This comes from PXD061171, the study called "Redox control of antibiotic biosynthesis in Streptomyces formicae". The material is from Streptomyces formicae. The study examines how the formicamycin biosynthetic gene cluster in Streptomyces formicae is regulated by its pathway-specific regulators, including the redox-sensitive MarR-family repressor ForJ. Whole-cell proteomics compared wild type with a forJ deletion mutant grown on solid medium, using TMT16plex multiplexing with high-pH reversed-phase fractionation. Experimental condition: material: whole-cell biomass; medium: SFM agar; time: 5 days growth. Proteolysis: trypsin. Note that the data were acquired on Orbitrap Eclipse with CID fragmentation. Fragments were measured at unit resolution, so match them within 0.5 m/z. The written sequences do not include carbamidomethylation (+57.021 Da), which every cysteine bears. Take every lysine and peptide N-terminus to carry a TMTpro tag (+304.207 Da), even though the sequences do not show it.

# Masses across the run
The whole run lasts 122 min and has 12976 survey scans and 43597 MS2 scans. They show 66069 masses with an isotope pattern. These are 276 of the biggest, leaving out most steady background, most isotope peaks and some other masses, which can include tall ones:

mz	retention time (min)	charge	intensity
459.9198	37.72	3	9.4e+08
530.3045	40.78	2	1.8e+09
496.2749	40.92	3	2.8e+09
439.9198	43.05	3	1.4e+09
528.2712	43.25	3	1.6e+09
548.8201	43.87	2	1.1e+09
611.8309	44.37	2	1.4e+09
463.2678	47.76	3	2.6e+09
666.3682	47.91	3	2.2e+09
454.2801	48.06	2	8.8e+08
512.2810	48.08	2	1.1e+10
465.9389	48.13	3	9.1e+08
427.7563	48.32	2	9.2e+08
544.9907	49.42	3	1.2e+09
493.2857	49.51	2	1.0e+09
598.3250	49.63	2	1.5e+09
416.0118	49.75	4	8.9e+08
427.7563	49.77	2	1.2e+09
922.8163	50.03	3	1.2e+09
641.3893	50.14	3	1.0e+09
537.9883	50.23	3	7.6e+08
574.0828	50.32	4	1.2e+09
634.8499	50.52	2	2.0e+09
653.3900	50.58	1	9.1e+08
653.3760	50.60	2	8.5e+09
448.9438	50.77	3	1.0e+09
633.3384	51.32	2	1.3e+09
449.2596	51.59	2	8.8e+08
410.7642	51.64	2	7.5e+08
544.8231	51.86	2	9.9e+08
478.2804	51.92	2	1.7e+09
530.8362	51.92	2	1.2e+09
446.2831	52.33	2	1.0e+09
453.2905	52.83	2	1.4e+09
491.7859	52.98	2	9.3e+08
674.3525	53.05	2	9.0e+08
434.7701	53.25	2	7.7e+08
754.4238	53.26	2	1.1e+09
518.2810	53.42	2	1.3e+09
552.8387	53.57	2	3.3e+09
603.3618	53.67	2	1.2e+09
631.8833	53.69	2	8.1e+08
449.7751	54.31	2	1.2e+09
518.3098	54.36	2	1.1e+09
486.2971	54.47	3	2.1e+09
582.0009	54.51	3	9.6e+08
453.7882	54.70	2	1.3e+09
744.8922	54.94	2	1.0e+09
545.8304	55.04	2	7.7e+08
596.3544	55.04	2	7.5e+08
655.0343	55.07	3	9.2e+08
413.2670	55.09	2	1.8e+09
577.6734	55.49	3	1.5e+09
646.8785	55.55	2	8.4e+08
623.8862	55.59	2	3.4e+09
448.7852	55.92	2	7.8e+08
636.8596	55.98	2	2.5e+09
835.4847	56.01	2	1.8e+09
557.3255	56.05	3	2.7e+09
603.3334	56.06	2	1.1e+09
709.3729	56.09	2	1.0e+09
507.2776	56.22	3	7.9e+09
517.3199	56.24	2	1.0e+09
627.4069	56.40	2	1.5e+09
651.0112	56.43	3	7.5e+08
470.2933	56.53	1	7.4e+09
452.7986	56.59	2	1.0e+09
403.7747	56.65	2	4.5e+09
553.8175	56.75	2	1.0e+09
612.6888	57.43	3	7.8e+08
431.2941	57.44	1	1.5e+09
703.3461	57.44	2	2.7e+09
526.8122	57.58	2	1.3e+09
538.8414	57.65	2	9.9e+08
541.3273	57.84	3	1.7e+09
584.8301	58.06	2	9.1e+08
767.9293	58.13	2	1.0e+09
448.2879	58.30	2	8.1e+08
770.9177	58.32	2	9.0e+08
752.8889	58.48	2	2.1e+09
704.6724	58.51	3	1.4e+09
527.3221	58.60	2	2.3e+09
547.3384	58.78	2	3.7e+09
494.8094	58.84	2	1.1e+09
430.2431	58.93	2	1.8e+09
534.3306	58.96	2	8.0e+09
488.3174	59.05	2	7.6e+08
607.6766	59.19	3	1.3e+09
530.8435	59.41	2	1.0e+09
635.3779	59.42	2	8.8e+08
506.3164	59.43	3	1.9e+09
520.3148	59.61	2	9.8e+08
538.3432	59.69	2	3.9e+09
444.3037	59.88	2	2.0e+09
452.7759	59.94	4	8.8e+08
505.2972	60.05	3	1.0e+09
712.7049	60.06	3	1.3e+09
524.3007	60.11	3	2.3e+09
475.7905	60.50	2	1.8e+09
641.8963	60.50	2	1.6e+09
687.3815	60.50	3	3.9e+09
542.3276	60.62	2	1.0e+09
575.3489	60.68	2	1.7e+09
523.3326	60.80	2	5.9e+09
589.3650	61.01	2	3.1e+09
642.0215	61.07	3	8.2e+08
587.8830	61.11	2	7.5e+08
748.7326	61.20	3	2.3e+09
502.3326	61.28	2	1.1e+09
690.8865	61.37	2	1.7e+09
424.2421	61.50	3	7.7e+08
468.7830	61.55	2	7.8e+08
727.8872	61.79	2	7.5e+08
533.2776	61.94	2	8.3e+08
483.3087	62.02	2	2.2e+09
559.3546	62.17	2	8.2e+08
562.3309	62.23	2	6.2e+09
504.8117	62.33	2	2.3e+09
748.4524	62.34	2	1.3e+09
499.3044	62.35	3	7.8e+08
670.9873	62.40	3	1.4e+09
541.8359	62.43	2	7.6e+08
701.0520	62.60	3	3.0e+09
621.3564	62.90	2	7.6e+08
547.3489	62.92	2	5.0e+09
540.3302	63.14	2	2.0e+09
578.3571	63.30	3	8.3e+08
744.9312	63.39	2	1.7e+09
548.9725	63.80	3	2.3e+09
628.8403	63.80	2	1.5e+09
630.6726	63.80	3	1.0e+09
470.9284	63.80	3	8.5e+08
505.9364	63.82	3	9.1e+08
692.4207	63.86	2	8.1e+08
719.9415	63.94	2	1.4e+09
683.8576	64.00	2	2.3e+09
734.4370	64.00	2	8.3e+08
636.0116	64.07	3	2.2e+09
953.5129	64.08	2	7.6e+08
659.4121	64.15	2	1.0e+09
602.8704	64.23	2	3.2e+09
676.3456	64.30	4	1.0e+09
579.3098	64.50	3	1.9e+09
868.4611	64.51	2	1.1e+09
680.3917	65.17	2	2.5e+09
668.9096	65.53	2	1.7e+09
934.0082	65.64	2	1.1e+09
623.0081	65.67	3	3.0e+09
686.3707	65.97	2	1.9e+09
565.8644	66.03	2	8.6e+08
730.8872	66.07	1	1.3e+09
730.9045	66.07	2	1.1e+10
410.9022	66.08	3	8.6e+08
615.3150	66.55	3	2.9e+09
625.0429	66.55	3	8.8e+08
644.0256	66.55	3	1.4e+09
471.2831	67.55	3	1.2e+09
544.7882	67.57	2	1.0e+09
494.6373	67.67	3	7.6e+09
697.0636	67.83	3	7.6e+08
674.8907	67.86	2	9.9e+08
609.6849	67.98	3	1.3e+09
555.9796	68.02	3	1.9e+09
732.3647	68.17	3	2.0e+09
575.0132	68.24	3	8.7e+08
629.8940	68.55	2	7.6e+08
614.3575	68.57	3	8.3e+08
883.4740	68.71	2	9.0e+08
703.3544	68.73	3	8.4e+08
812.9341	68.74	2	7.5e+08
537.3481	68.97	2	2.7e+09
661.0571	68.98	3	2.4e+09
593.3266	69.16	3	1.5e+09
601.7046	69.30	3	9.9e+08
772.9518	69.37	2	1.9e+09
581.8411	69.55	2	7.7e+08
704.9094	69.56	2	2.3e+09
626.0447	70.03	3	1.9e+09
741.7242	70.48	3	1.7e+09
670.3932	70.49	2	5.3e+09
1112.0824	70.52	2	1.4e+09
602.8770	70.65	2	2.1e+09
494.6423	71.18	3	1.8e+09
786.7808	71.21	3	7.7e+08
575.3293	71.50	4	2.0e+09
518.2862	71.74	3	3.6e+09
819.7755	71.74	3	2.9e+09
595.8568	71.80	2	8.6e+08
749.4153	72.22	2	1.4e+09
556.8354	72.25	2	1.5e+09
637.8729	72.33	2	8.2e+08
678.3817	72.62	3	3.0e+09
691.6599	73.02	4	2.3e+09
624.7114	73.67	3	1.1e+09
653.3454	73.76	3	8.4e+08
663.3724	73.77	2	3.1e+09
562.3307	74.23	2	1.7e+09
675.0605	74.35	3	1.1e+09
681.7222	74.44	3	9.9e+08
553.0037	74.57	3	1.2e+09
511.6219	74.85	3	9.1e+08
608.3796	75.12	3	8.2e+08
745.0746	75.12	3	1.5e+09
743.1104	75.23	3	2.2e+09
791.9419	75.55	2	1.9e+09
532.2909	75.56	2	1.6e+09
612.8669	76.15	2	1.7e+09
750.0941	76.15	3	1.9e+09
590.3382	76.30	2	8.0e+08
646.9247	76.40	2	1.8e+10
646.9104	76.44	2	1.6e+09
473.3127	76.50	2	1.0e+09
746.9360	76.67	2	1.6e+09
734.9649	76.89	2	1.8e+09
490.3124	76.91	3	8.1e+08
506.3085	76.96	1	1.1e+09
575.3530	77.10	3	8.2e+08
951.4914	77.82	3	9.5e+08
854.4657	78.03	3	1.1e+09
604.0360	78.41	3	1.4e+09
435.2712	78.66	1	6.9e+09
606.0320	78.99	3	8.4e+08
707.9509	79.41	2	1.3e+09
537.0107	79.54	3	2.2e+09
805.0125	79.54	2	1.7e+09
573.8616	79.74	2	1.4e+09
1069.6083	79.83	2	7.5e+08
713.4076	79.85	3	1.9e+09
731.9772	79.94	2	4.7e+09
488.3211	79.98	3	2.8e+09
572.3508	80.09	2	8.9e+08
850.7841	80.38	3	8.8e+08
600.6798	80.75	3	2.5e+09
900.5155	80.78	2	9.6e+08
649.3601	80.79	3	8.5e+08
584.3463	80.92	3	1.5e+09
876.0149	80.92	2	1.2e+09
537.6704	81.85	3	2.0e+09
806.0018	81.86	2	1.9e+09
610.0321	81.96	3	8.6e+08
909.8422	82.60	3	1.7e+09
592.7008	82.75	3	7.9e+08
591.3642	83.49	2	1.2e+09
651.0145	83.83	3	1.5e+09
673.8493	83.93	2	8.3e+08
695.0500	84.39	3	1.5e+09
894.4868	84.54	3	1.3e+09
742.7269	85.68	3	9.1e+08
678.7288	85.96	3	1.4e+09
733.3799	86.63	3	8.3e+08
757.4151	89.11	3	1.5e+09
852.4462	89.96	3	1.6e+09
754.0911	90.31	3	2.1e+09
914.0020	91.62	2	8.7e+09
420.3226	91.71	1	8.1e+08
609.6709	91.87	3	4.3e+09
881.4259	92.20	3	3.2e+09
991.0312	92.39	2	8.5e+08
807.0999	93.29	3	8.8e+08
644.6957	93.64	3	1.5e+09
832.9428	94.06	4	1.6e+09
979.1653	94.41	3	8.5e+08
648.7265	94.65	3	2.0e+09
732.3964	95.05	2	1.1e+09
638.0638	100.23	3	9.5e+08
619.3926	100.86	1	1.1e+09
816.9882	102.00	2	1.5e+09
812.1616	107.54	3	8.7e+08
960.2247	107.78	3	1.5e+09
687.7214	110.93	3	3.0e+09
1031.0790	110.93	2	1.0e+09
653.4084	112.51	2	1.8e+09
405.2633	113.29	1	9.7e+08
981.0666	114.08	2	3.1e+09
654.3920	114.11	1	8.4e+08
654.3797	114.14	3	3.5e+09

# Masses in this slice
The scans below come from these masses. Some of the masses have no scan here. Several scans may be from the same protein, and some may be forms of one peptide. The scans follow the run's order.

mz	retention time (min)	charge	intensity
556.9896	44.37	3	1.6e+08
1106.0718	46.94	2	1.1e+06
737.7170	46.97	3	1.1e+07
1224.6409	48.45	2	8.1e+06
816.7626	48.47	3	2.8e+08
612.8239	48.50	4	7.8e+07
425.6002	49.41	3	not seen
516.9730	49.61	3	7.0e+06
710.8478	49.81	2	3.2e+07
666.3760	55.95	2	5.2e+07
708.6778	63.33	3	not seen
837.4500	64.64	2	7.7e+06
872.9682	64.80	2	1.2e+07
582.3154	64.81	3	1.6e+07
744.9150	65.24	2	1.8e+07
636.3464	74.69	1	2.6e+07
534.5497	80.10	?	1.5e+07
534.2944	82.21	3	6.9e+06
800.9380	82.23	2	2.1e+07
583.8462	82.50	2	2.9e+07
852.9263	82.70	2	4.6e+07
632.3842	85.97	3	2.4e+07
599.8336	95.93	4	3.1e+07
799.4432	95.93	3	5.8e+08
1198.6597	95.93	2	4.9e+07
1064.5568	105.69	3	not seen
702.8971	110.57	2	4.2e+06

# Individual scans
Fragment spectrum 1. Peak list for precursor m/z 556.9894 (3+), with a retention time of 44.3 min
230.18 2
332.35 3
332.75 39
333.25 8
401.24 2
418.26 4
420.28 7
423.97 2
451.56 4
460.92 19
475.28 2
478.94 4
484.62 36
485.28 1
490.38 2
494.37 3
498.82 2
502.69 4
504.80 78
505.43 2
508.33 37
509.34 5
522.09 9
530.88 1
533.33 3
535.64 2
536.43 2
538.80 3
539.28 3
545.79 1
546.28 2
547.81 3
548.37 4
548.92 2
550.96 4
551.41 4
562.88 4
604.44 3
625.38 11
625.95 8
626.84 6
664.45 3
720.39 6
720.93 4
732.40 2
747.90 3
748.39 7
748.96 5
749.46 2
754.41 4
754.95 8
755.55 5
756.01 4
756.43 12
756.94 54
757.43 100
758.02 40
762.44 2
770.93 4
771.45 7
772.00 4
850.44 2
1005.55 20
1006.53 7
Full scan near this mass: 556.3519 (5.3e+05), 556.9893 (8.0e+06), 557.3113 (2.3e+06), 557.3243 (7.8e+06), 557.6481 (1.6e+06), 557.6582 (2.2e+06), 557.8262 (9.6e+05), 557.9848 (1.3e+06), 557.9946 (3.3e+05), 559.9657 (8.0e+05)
Peak identities:
y3+ 664.45
y3++ 332.75
y9++ 625.38
b1+ 420.28
b3+ 604.44
b4+ 732.40
b7+ 1005.55
b9++ 747.90
b7+ M+1 1006.53
First choice: DIAQSADGKR
Chance of being right: 0.90
From: Ig-like domain repeat protein (KY5_5117, A0A291QFC0)

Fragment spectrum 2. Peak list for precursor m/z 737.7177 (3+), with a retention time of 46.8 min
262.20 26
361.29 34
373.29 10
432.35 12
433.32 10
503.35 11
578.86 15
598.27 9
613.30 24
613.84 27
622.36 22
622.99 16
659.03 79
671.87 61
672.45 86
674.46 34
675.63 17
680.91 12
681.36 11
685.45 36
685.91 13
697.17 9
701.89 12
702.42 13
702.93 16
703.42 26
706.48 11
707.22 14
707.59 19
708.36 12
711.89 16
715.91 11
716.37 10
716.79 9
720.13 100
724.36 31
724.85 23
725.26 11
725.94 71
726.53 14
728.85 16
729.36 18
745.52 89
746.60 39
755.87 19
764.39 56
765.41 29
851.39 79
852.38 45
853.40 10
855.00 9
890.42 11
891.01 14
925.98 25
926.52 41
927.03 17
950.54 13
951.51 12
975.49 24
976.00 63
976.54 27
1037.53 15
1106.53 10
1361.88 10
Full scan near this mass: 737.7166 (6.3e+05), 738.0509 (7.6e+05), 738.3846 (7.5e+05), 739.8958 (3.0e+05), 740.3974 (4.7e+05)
Peak identities:
y2+ 262.20
y3+ 361.29
y4+ 432.35
y5+ 503.35
y8+ 764.39
y9+ 851.39
y10+ 950.54
y11+ 1037.53
y13++ 613.30
y15++ 685.45
b3+ 674.46
b4+ 745.52
b11++ 680.91
b12++ 724.36
b15++ 855.00
b17++ 925.98
b18++ 976.00
b10-H2O++ 622.36
b11-H2O++ 671.87
b16++ or y19++ 890.42
b3+ M+1 675.63
b4+ M+1 746.60
y8+ M+1 765.41
y9+ M+1 852.38
First choice: QQIAPSGSTSVSGGM(ox)AAVSR
Chance of being right: 0.99
From: Uncharacterized protein (KY5_0722c, A0A291Q1W8)

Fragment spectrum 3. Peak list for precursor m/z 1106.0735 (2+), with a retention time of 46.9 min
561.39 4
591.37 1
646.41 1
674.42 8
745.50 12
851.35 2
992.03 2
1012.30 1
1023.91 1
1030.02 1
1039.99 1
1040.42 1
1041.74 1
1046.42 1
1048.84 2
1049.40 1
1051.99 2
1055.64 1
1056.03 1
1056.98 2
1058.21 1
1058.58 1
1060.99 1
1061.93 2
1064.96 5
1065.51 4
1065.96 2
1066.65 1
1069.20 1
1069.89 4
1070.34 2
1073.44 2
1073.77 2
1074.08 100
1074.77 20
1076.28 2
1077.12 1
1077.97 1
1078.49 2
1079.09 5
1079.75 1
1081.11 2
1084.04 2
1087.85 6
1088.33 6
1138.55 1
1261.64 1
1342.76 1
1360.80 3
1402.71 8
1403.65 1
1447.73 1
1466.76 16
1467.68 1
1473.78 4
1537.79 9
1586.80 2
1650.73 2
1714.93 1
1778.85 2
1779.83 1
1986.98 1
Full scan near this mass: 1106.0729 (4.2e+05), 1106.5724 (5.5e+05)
Same neutral mass as scan 2, in a different charge state and at about the same time. The peaks in common include scan 2's b3+, b4+ and y9+.
Peak identities:
y9+ 851.35
y16+ 1466.76
y17+ 1537.79
y19+ 1778.85
b2+ 561.39
b3+ 674.42
b4+ 745.50
b8+ 1073.77
b11+ 1360.80
y16+ M+1 1467.68
y19+ M+1 1779.83
First choice: QQIAPSGSTSVSGGM(ox)AAVSR
Chance of being right: 0.90
From: Uncharacterized protein (KY5_0722c, A0A291Q1W8)

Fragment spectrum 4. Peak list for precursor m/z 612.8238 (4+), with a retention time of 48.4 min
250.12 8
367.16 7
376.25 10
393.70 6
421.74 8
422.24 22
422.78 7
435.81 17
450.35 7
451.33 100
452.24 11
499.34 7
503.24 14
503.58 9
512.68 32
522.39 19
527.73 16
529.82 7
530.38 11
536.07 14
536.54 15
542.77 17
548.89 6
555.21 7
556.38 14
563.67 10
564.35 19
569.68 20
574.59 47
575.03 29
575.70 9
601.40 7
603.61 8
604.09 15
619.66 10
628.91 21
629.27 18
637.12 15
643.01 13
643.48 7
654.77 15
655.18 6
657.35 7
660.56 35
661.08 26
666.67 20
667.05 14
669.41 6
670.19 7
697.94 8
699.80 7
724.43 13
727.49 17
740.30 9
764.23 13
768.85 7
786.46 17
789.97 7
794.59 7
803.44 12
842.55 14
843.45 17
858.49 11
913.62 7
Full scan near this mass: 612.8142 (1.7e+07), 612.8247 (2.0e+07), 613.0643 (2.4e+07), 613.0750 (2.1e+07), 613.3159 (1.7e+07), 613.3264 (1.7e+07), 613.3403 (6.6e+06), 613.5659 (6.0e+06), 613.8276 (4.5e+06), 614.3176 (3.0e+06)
Peak identities:
y1+ 451.33
y2+ 522.39
y4+ 724.43
y13++ 669.41
y14++ 697.94
y17++ 803.44
b1+ 376.25
b3+ 601.40
b5+ 786.46
b6+ 843.45
b16++ 727.49
y13-H2O++ 660.56
y1+ M+1 452.24
First choice: APQGQGPGGGGGGGGGGTLDSAK
Chance of being right: 0.90
From: Lipoprotein (KY5_7457, A0A291QM08)

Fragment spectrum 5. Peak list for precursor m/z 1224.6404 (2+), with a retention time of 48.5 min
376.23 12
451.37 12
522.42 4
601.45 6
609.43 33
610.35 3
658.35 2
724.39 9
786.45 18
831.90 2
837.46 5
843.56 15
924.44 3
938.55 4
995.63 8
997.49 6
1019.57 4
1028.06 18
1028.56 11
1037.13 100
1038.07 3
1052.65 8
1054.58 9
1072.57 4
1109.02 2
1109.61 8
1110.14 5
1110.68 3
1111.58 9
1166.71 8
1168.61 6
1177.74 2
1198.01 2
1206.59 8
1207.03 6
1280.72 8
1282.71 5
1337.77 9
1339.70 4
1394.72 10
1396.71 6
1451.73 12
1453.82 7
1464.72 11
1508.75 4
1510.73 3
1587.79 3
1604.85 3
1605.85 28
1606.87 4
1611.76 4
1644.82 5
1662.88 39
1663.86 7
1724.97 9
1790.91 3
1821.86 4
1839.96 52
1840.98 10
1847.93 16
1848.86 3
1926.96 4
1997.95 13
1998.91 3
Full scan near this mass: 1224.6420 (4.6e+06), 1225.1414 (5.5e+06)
The same neutral mass as scan 4, at another charge and at about the same time. Recurring here: that scan's b1+, b3+, b5+, b6+, y1+, y2+ and y4+.
Peak identities:
y1+ 451.37
y2+ 522.42
y3+ 609.43
y4+ 724.39
y5+ 837.46
y6+ 938.55
y7+ 995.63
y8+ 1052.65
y9+ 1109.61
y10+ 1166.71
y12+ 1280.72
y13+ 1337.77
y14+ 1394.72
y15+ 1451.73
y16+ 1508.75
y17+ 1605.85
y18+ 1662.88
y18++ 831.90
y19+ 1790.91
y20+ 1847.93
y20++ 924.44
y22++ 1037.13
b1+ 376.23
b3+ 601.45
b4+ 658.35
b5+ 786.45
b6+ 843.56
b8+ 997.49
b9+ 1054.58
b10+ 1111.58
b11+ 1168.61
b13+ 1282.71
b14+ 1339.70
b15+ 1396.71
b16+ 1453.82
b17+ 1510.73
b18+ 1611.76
b19+ 1724.97
b20+ 1839.96
b21+ 1926.96
b22+ 1997.95
y11-NH3+ 1206.59
y17-H2O+ 1587.79
y18-H2O+ 1644.82
y22-H2O++ 1028.06
b20-H2O+ 1821.86
y3+ M+1 610.35
y17+ M+1 1606.87
y18+ M+1 1663.86
b20+ M+1 1840.98
y20+ M+1 1848.86
b22+ M+1 1998.91
First choice: APQGQGPGGGGGGGGGGTLDSAK
Chance of being right: 0.99
From: Lipoprotein (KY5_7457, A0A291QM08)

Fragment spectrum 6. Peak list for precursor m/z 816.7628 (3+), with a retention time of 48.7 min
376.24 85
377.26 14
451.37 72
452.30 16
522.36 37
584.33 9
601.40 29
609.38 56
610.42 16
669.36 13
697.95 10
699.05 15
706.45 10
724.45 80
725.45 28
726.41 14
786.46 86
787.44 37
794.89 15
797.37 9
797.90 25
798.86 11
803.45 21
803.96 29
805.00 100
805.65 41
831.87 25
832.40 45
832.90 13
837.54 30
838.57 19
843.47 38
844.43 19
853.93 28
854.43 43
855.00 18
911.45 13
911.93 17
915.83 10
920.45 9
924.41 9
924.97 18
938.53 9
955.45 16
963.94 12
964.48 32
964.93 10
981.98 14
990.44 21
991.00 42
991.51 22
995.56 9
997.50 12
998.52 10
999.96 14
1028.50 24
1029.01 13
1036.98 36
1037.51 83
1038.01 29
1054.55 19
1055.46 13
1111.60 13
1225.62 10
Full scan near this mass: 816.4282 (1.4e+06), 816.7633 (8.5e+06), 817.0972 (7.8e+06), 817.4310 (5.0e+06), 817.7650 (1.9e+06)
Same neutral mass as scan 5, in a different charge state and at about the same time. Recurring here: scan 5's y3+, y4+, y5+, y6+, y7+, y18++, y20++ and y22++.
Peak identities:
y1+ 451.37
y2+ 522.36
y3+ 609.38
y4+ 724.45
y5+ 837.54
y6+ 938.53
y7+ 995.56
y13++ 669.36
y14++ 697.95
y17++ 803.45
y18++ 832.40
y20++ 924.41
y22++ 1036.98
b1+ 376.24
b3+ 601.40
b5+ 786.46
b6+ 843.47
b8+ 997.50
b9+ 1054.55
b10+ 1111.60
b12+ 1225.62
b15++ 699.05
b20++ 920.45
b21++ 963.94
b22++ 999.96
y4-H2O+ 706.45
b18-H2O++ 797.37
b19-H2O++ 853.93
b20-H2O++ 911.45
b22-H2O++ 990.44
b1+ M+1 377.26
y1+ M+1 452.30
y3+ M+1 610.42
y4+ M+1 725.45
b5+ M+1 787.44
y5+ M+1 838.57
b6+ M+1 844.43
b9+ M+1 1055.46
First choice: APQGQGPGGGGGGGGGGTLDSAK
Chance of being right: 0.99
From: Lipoprotein (KY5_7457, A0A291QM08)

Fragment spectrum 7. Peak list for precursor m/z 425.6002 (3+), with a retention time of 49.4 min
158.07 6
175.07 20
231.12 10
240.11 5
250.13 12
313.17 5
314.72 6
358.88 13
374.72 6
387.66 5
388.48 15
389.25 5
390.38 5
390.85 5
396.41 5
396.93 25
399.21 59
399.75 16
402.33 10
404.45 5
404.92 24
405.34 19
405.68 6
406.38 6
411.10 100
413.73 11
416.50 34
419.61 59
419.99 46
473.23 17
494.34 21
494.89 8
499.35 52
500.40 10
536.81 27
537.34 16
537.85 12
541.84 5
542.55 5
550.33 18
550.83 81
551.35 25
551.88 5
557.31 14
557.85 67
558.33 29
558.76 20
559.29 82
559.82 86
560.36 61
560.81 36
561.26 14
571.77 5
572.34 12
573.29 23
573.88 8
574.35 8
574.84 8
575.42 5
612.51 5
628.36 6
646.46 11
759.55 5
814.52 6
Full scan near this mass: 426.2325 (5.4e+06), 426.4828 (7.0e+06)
Peak identities:
y1+ 175.07
y4+ 402.33
y5+ 499.35
y5++ 250.13
y6+ 612.51
y8+ 814.52
b1++ 231.12
b7++ 494.34
b8++ 550.83
y1-NH3+ 158.07
b3-NH3+ 646.46
precursor-H2O+++ 419.61
y5+ M+1 500.40
First choice: RTTLPGGLR
Chance of being right: 0.99
From: Peptidase, M16 family (KY5_5866, A0A291QHC5)

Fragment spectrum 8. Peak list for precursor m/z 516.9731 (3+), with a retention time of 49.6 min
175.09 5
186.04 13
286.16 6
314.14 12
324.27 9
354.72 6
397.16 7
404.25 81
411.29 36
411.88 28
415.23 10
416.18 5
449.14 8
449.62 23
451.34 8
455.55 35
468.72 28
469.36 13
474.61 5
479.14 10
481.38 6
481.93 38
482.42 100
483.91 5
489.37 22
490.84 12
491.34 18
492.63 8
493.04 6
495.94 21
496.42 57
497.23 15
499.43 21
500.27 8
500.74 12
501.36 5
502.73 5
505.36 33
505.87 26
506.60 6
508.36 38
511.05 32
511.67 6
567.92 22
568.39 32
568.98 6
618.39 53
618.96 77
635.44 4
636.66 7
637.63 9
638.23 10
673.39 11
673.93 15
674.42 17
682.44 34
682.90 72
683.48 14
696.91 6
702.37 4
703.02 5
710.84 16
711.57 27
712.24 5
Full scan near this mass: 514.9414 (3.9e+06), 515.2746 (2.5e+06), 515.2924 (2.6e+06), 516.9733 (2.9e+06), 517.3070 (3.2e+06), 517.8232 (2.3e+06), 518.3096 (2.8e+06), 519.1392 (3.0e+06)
Peak identities: no ion series assigned
First choice: no peptide assigned

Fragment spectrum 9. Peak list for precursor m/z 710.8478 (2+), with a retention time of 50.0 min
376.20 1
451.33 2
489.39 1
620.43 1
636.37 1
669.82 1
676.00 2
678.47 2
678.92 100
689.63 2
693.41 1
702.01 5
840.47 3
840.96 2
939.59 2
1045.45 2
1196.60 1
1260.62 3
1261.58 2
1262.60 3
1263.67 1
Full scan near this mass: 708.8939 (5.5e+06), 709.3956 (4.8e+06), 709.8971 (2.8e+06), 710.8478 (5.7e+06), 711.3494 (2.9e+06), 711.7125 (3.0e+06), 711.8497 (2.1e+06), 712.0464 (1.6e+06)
Peak identities:
b6+ 939.59
precursor-H2O++ 702.01
First choice: ALAYSECM(ox)R
Chance of being right: 0.90
From: Lipoprotein (KY5_7457, A0A291QM08)

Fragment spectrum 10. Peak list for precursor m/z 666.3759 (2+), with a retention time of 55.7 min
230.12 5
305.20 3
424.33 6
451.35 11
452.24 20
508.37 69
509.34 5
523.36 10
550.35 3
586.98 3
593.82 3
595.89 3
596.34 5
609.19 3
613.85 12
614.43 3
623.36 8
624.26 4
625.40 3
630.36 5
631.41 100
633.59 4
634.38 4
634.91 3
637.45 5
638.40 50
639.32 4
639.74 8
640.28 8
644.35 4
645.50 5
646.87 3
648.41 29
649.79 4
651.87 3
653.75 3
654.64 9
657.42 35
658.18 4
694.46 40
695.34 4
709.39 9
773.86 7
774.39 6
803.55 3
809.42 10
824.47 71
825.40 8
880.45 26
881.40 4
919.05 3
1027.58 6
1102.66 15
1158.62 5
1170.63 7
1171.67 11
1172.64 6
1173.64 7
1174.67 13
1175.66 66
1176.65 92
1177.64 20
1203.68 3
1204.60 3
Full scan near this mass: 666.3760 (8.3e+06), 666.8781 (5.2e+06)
Peak identities:
y1+ 451.35
y2+ 508.37
y3+ 623.36
y4+ 694.46
y5+ 809.42
y6+ 880.45
b1+ 452.24
b2+ 523.36
b3+ 638.40
b4+ 709.39
b5+ 824.47
a1+ 424.33
precursor-H2O++ 657.42
y2+ M+1 509.34
y3+ M+1 624.26
b3+ M+1 639.32
y4+ M+1 695.34
b5+ M+1 825.40
First choice: FADADGK
Chance of being right: 0.99
From: Ig-like domain repeat protein (KY5_5117, A0A291QFC0)

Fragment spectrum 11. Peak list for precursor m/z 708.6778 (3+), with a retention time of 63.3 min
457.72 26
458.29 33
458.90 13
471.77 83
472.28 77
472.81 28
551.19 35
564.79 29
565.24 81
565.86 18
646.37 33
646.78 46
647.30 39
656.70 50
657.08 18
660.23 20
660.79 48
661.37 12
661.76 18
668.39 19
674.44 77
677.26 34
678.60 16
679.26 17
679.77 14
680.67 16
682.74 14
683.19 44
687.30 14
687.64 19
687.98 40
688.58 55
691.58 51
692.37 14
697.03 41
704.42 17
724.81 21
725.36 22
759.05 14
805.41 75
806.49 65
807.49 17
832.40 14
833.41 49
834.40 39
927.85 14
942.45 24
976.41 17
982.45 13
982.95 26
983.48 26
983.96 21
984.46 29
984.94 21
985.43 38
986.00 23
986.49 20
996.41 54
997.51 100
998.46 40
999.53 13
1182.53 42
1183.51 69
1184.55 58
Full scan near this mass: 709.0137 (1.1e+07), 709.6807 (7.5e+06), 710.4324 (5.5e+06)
Peak identities:
y5+ 647.30
y6+ 704.42
y7+ 833.41
y8+ 996.41
y9+ 1182.53
y10++ 660.79
y12++ 724.81
b6+ 805.41
b7+ 942.45
b7++ 471.77
b8++ 565.24
b9++ 646.78
b12-H2O++ 759.05
First choice: GSVEGAHWYEGGQWTR
Chance of being right: 0.90
From: Uncharacterized protein (KY5_0722c, A0A291Q1W8)

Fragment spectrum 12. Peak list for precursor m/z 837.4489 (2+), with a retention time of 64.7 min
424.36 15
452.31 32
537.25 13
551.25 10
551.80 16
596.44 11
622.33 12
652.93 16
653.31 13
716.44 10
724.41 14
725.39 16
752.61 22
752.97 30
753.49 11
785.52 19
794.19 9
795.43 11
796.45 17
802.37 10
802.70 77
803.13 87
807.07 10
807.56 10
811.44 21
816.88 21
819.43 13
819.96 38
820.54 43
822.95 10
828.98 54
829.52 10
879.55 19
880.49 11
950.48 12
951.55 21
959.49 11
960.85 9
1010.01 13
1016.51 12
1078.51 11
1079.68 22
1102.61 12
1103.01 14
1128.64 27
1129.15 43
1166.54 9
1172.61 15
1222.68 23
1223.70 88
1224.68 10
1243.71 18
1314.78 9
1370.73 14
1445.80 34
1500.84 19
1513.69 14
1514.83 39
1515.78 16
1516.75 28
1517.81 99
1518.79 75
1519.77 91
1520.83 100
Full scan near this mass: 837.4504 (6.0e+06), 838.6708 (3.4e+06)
Peak identities:
y8+ 716.44
y9+ 879.55
y10+ 950.48
y12+ 1078.51
y14+ 1222.68
b1+ 452.31
b3+ 596.44
b4+ 653.31
b5+ 724.41
b6+ 795.43
a1+ 424.36
y9+ M+1 880.49
First choice: FGSGAAYGGVAAVSR
Chance of being right: 0.65
From: Uncharacterized protein (KY5_0722c, A0A291Q1W8), if the peptide is right

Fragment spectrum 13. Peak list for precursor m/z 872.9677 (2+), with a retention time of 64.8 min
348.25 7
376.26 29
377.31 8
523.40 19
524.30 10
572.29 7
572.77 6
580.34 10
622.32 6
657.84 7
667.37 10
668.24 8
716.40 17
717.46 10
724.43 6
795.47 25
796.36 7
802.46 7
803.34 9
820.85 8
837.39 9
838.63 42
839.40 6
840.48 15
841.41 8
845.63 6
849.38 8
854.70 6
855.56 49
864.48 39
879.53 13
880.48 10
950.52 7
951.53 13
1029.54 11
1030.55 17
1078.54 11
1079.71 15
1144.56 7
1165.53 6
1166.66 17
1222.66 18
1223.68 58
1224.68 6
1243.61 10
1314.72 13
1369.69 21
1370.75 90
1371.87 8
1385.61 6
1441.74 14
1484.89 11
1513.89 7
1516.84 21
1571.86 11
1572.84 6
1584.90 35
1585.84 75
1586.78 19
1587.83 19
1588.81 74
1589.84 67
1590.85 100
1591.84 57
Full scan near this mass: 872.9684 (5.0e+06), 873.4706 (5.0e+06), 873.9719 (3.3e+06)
Peak identities:
y8+ 716.40
y9+ 879.53
y10+ 950.52
y12+ 1078.54
y13+ 1165.53
y14+ 1222.66
y15+ 1369.69
b1+ 376.26
b2+ 523.40
b3+ 580.34
b4+ 667.37
b5+ 724.43
b6+ 795.47
b8+ 1029.54
a1+ 348.25
b1+ M+1 377.31
b6+ M+1 796.36
First choice: AFGSGAAYGGVAAVSR
Chance of being right: 0.90
From: Uncharacterized protein (KY5_0722c, A0A291Q1W8)

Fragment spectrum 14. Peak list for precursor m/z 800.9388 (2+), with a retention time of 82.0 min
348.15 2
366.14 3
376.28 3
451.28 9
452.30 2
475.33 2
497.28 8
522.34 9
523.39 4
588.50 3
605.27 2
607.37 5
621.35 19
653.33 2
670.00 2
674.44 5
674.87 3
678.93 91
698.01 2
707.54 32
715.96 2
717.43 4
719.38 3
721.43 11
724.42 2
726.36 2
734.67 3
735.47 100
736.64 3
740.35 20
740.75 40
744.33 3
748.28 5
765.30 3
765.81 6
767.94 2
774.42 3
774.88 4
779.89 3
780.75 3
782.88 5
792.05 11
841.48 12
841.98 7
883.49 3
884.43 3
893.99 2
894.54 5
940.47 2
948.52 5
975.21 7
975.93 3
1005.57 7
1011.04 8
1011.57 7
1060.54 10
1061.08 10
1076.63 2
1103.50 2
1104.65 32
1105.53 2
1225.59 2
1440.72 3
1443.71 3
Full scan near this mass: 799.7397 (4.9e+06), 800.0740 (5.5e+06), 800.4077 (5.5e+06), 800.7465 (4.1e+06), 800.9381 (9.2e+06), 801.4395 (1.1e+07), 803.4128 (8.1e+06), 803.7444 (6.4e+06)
Peak identities:
y4+ 497.28
y6+ 653.33
y7+ 724.42
y11+ 1225.59
b1+ 376.28
b2+ 475.33
b3+ 588.50
b4+ 717.43
b6+ 948.52
b7+ 1005.57
b8+ 1104.65
b9++ 621.35
b10++ 678.93
b11++ 735.47
a1+ 348.15
a8+ 1076.63
precursor-H2O++ 792.05
b8+ M+1 1105.53
First choice: AVLECAGVHDIL
Chance of being right: 0.99
From: Small ribosomal subunit protein uS5 (rpsE, A0ABY3WLP6)

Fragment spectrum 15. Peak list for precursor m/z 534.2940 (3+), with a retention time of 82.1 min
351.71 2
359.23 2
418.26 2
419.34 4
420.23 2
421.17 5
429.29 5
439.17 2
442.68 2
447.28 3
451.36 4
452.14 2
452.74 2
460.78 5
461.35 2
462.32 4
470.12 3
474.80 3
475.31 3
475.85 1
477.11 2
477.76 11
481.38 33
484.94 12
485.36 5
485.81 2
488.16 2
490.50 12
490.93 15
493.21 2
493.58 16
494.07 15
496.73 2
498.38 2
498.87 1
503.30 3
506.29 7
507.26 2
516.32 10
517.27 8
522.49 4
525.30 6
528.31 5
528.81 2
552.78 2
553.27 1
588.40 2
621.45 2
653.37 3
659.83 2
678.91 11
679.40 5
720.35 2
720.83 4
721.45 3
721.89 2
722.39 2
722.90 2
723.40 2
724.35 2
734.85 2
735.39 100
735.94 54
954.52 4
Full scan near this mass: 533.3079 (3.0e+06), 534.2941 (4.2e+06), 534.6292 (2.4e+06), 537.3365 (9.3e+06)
The same neutral mass as scan 14, in a different charge state and at about the same time. The peaks in common include that scan's b2+, b9++, b10++, b11++ and y6+.
Peak identities:
y6+ 653.37
b2+ 475.31
b9++ 621.45
b10++ 678.91
b11++ 735.39
a2+ 447.28
First choice: AVLECAGVHDIL
Chance of being right: 0.99
From: Small ribosomal subunit protein uS5 (rpsE, A0ABY3WLP6)

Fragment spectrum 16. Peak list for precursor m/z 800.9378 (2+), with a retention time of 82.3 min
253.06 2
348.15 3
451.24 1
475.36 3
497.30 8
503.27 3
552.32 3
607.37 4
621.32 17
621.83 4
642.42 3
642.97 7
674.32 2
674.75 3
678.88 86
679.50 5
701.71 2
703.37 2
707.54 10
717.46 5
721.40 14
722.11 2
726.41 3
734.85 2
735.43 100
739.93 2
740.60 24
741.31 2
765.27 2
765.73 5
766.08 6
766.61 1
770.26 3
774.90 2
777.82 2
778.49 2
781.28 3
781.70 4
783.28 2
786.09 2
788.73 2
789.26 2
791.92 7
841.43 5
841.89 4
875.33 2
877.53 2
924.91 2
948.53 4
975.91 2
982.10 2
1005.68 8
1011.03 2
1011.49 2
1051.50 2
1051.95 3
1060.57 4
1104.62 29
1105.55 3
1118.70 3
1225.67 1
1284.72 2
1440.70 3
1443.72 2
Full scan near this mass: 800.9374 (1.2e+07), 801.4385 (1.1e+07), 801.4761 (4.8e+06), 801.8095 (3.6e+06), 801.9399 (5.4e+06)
Same neutral mass as scan 15, at another charge and at about the same time. Shared peaks include that scan's b2+, b9++, b10++ and b11++.
Peak identities:
y4+ 497.30
b2+ 475.36
b4+ 717.46
b5+ 877.53
b6+ 948.53
b7+ 1005.68
b8+ 1104.62
b9++ 621.32
b10++ 678.88
b11++ 735.43
precursor-H2O++ 791.92
b8+ M+1 1105.55
First choice: AVLECAGVHDIL
Chance of being right: 0.99
From: Small ribosomal subunit protein uS5 (rpsE, A0ABY3WLP6)

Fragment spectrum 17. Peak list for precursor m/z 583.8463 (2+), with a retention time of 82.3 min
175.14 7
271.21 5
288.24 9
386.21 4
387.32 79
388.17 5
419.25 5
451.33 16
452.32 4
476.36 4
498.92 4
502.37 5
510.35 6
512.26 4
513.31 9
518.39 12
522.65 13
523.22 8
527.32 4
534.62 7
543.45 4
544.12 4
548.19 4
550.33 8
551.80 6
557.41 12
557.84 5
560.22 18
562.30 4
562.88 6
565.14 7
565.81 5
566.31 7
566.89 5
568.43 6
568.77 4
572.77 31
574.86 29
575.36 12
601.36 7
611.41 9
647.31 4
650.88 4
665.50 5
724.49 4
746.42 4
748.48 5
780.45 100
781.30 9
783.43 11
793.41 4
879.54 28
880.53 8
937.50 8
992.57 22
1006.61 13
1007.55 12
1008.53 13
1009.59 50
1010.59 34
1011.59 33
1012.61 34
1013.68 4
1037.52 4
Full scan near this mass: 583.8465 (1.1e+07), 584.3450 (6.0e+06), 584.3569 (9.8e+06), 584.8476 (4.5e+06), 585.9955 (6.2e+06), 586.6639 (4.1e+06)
Peak identities:
y1+ 175.14
y2+ 288.24
y3+ 387.32
y4+ 502.37
y6+ 748.48
b1+ 419.25
b2+ 518.39
b3+ 665.50
b4+ 780.45
b5+ 879.54
b6+ 992.57
y2-NH3+ 271.21
precursor-H2O++ 574.86
y3+ M+1 388.17
b4+ M+1 781.30
b5+ M+1 880.53
First choice: NVFDVLR
Chance of being right: 0.99
From: Bacterial bifunctional deaminase-reductase C-terminal domain-containing protein (KY5_7803, A0A291QM73)

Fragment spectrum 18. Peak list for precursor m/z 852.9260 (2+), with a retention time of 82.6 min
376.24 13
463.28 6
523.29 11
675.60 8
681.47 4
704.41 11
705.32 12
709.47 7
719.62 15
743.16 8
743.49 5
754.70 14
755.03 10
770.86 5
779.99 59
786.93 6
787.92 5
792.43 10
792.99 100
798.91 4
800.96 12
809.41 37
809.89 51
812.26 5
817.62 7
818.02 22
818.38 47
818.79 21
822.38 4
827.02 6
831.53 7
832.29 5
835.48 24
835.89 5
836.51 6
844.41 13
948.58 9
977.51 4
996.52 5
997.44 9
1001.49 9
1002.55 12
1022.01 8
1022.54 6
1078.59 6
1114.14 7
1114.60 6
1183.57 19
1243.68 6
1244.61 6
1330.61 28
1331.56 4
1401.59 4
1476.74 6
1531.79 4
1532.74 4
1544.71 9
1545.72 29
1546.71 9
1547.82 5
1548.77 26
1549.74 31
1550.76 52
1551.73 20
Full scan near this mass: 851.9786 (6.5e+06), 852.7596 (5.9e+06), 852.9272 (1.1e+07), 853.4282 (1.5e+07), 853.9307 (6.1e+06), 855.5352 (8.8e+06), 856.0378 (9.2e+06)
Peak identities:
y6+ 704.41
y8+ 996.52
b1+ 376.24
b2+ 523.29
b3+ 709.47
b5+ 1001.49
b8+ 1243.68
a3+ 681.47
a9+ 1401.59
First choice: AFWYEGGQWTR
Chance of being right: 0.45
From: Uncharacterized protein (KY5_0722c, A0A291Q1W8), if the peptide is right

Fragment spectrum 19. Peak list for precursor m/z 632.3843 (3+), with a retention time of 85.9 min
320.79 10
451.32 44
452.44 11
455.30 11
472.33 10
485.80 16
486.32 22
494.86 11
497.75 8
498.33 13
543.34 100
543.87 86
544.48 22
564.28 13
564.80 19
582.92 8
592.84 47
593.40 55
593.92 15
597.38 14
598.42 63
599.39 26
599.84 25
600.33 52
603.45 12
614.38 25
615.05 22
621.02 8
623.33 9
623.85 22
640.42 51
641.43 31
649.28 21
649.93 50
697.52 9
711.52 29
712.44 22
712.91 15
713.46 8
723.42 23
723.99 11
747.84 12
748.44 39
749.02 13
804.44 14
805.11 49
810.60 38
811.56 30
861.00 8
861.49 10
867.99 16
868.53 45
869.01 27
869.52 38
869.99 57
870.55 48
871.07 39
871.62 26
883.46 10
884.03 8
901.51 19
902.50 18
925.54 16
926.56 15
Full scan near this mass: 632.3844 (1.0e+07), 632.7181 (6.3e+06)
Peak identities:
y4+ 472.33
y5+ 543.34
y6+ 640.42
y7+ 711.52
y8+ 810.60
y9+ 925.54
b6++ 485.80
b8++ 592.84
b13++ 804.44
b14++ 861.00
b3-NH3+ 614.38
a3+ 603.45
First choice: RGLPLEDVAPAALLR
Chance of being right: 0.99
From: Small ribosomal subunit protein uS5 (rpsE, A0ABY3WLP6)

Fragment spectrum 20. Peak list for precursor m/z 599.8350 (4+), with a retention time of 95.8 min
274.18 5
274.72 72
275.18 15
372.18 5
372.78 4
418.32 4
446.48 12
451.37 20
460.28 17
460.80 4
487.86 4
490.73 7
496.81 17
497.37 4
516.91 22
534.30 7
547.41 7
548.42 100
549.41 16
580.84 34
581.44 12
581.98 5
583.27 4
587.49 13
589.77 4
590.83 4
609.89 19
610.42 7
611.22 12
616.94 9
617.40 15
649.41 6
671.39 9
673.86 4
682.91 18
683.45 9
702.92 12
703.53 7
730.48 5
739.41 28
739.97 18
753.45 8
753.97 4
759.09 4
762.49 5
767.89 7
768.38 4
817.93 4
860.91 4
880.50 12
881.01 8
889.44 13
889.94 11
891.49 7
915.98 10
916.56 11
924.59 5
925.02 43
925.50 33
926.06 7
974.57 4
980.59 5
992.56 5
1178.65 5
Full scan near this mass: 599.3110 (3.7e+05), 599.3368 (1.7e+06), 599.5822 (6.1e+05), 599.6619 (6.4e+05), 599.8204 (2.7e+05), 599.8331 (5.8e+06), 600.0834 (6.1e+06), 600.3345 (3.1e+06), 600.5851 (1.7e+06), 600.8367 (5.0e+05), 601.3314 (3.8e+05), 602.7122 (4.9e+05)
Peak identities:
y1+ 451.37
y2+ 548.42
y2++ 274.72
y7++ 460.28
y8++ 516.91
y9++ 609.89
y10++ 702.92
y11++ 753.45
y12++ 817.93
b1+ 418.32
b4+ 649.41
b5+ 762.49
b6+ 891.49
b6++ 446.48
b7+ 992.56
b8+ 1178.65
b9++ 682.91
b10++ 739.41
b11++ 767.89
b13++ 860.91
b14++ 889.44
b15++ 925.02
b7-H2O+ 974.57
b8-H2O++ 580.84
b9-H2O++ 673.86
b10-H2O++ 730.48
b14-H2O++ 880.50
b15-H2O++ 915.98
a3+ 534.30
y2+ M+1 549.41
First choice: ISGSLETWWIGGEGAPK
Chance of being right: 0.99
From: Uncharacterized protein (KY5_0722c, A0A291Q1W8)

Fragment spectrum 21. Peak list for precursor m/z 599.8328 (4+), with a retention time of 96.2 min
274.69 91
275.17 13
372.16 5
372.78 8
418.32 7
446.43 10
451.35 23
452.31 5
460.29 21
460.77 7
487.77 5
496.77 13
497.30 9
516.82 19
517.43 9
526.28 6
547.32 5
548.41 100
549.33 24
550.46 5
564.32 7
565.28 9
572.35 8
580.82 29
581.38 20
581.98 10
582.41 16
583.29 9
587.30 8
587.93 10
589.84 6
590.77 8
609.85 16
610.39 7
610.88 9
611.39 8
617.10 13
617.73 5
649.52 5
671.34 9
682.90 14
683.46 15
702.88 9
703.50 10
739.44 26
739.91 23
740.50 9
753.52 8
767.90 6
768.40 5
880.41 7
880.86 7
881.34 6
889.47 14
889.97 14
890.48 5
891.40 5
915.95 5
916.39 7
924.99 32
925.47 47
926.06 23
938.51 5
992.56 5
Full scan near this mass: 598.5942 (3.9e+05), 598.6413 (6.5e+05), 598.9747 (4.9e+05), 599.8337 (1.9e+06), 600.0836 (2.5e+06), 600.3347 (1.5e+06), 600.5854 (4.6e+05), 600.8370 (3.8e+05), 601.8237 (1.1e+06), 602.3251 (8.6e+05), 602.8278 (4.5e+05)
Same precursor as scan 20 and at about the same time. The peaks in common include that scan's y1+, y2+, y2++, y7++, y8++, y9++, y10++ and y11++.
Peak identities:
y1+ 451.35
y2+ 548.41
y2++ 274.69
y7++ 460.29
y8++ 516.82
y9++ 609.85
y10++ 702.88
y11++ 753.52
b1+ 418.32
b4+ 649.52
b7+ 992.56
b8++ 589.84
b9++ 682.90
b10++ 739.44
b11++ 767.90
b14++ 889.47
b15++ 925.47
b8-H2O++ 580.82
y1+ M+1 452.31
y2+ M+1 549.33
First choice: ISGSLETWWIGGEGAPK
Chance of being right: 0.99
From: Uncharacterized protein (KY5_0722c, A0A291Q1W8)

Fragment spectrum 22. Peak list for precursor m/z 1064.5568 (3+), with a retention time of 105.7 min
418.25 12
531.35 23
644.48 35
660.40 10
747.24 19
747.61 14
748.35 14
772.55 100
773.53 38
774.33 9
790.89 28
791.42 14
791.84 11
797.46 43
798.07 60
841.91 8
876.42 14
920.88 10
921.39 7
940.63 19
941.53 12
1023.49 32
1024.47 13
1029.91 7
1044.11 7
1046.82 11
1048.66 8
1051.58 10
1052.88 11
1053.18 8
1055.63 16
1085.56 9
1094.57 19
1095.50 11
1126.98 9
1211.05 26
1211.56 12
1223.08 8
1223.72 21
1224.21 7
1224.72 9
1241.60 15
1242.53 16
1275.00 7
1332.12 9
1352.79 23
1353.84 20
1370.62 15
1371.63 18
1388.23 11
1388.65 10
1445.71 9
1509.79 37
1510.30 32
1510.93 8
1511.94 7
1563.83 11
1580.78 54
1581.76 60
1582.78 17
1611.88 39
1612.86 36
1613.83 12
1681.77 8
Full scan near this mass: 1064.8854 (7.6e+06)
Peak identities:
y4+ 418.25
y6+ 660.40
y7+ 747.24
y8+ 876.42
y9+ 1023.49
y10+ 1094.57
y11+ 1241.60
y12+ 1370.62
y14+ 1580.78
y14++ 790.89
y15+ 1681.77
y17++ 920.88
y21++ 1126.98
y23++ 1211.05
y24++ 1275.00
b3+ 644.48
b4+ 772.55
b6+ 940.63
b7+ 1055.63
b9+ 1223.72
b10+ 1352.79
b13+ 1611.88
b18++ 1085.56
b20++ 1223.08
b24++ 1445.71
b13-H2O++ 797.46
y5+ or b2+ 531.35
b4+ M+1 773.53
b6+ M+1 941.53
y9+ M+1 1024.47
y10+ M+1 1095.50
b10+ M+1 1353.84
y14+ M+1 1581.76
b13+ M+1 1612.86
First choice: LLIQPADPAEGTTPIEFAFESELDGAR
Chance of being right: 0.99
From: Ig-like domain repeat protein (KY5_5117, A0A291QFC0)

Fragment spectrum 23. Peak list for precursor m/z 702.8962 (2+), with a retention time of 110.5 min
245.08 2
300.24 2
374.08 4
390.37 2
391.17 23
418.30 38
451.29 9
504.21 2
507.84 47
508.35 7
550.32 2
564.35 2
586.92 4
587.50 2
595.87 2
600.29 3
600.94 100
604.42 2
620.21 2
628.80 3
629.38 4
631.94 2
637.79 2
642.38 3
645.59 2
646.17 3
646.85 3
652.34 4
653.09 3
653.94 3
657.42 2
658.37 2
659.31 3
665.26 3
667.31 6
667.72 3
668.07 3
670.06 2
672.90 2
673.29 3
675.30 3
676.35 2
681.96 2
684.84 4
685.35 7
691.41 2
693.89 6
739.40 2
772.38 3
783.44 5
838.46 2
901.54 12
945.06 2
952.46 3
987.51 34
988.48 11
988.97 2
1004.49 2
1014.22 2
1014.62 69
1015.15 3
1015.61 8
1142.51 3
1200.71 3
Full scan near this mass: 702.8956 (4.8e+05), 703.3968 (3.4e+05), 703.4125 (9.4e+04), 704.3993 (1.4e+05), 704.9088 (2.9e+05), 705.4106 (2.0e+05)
Peak identities:
y2+ 391.17
y3+ 504.21
y8+ 987.51
b1+ 418.30
b4+ 659.31
b5+ 772.38
b6+ 901.54
b7+ 1014.62
b8+ 1200.71
a1+ 390.37
precursor-H2O++ 693.89
y8+ M+1 988.48
First choice: IPGSLEIWW
Chance of being right: 0.99
From: Uncharacterized protein (KY5_0722c, A0A291Q1W8)

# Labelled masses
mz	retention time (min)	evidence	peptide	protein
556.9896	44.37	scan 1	DIAQSADGKR	Ig-like domain repeat protein (A0A291QFC0)
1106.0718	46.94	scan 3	QQIAPSGSTSVSGGM(ox)AAVSR	Uncharacterized protein (A0A291Q1W8)
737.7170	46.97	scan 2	QQIAPSGSTSVSGGM(ox)AAVSR	Uncharacterized protein (A0A291Q1W8)
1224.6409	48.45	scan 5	APQGQGPGGGGGGGGGGTLDSAK	Lipoprotein (A0A291QM08)
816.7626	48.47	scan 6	APQGQGPGGGGGGGGGGTLDSAK	Lipoprotein (A0A291QM08)
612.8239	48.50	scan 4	APQGQGPGGGGGGGGGGTLDSAK	Lipoprotein (A0A291QM08)
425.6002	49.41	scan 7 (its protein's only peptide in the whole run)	RTTLPGGLR	Peptidase, M16 family (A0A291QHC5) (rests on one peptide)
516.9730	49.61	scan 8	not assigned	-
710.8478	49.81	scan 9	ALAYSECM(ox)R	Lipoprotein (A0A291QM08)
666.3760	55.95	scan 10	FADADGK	Ig-like domain repeat protein (A0A291QFC0)
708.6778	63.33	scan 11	GSVEGAHWYEGGQWTR	Uncharacterized protein (A0A291Q1W8)
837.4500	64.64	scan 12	FGSGAAYGGVAAVSR (uncertain)	Uncharacterized protein (A0A291Q1W8), if the peptide is right
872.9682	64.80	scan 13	AFGSGAAYGGVAAVSR	Uncharacterized protein (A0A291Q1W8)
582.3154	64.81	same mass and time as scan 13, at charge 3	AFGSGAAYGGVAAVSR	Uncharacterized protein (A0A291Q1W8)
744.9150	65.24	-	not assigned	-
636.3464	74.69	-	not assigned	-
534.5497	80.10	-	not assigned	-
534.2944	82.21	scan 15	AVLECAGVHDIL	rpsE
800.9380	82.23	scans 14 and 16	AVLECAGVHDIL	rpsE
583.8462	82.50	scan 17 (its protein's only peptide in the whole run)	NVFDVLR	Bacterial bifunctional deaminase-reductase C-terminal domain-containing protein (A0A291QM73) (rests on one peptide)
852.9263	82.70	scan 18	AFWYEGGQWTR (only a guess)	Uncharacterized protein (A0A291Q1W8), if the peptide is right
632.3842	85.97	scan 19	RGLPLEDVAPAALLR	rpsE
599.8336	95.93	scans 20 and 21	ISGSLETWWIGGEGAPK	Uncharacterized protein (A0A291Q1W8)
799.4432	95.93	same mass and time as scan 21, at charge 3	ISGSLETWWIGGEGAPK	Uncharacterized protein (A0A291Q1W8)
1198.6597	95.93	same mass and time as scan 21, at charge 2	ISGSLETWWIGGEGAPK	Uncharacterized protein (A0A291Q1W8)
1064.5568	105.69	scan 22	LLIQPADPAEGTTPIEFAFESELDGAR	Ig-like domain repeat protein (A0A291QFC0)
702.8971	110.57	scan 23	IPGSLEIWW	Uncharacterized protein (A0A291Q1W8)

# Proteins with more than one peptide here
- Scans 1, 10 and 22: 3 peptides of Ig-like domain repeat protein (KY5_5117, A0A291QFC0). These scans cover residues 253-259, 266-275 and 334-360 of its 599 residues.
- Scans 2, 3, 11, 13, 20, 21 and 23: 5 peptides of Uncharacterized protein (KY5_0722c, A0A291Q1W8). These scans cover residues 57-76, 126-134, 139-154 and 310-342 of its 363 residues. Scans 12 and 18 may belong here too.
- Scans 4, 5, 6 and 9: 2 peptides of Lipoprotein (KY5_7457, A0A291QM08). These scans cover residues 47-55 and 98-120 of its 187 residues.
- Scans 14, 15, 16 and 19: 2 peptides of Small ribosomal subunit protein uS5 (rpsE, A0ABY3WLP6). These scans cover residues 136-147 and 180-194 of its 203 residues.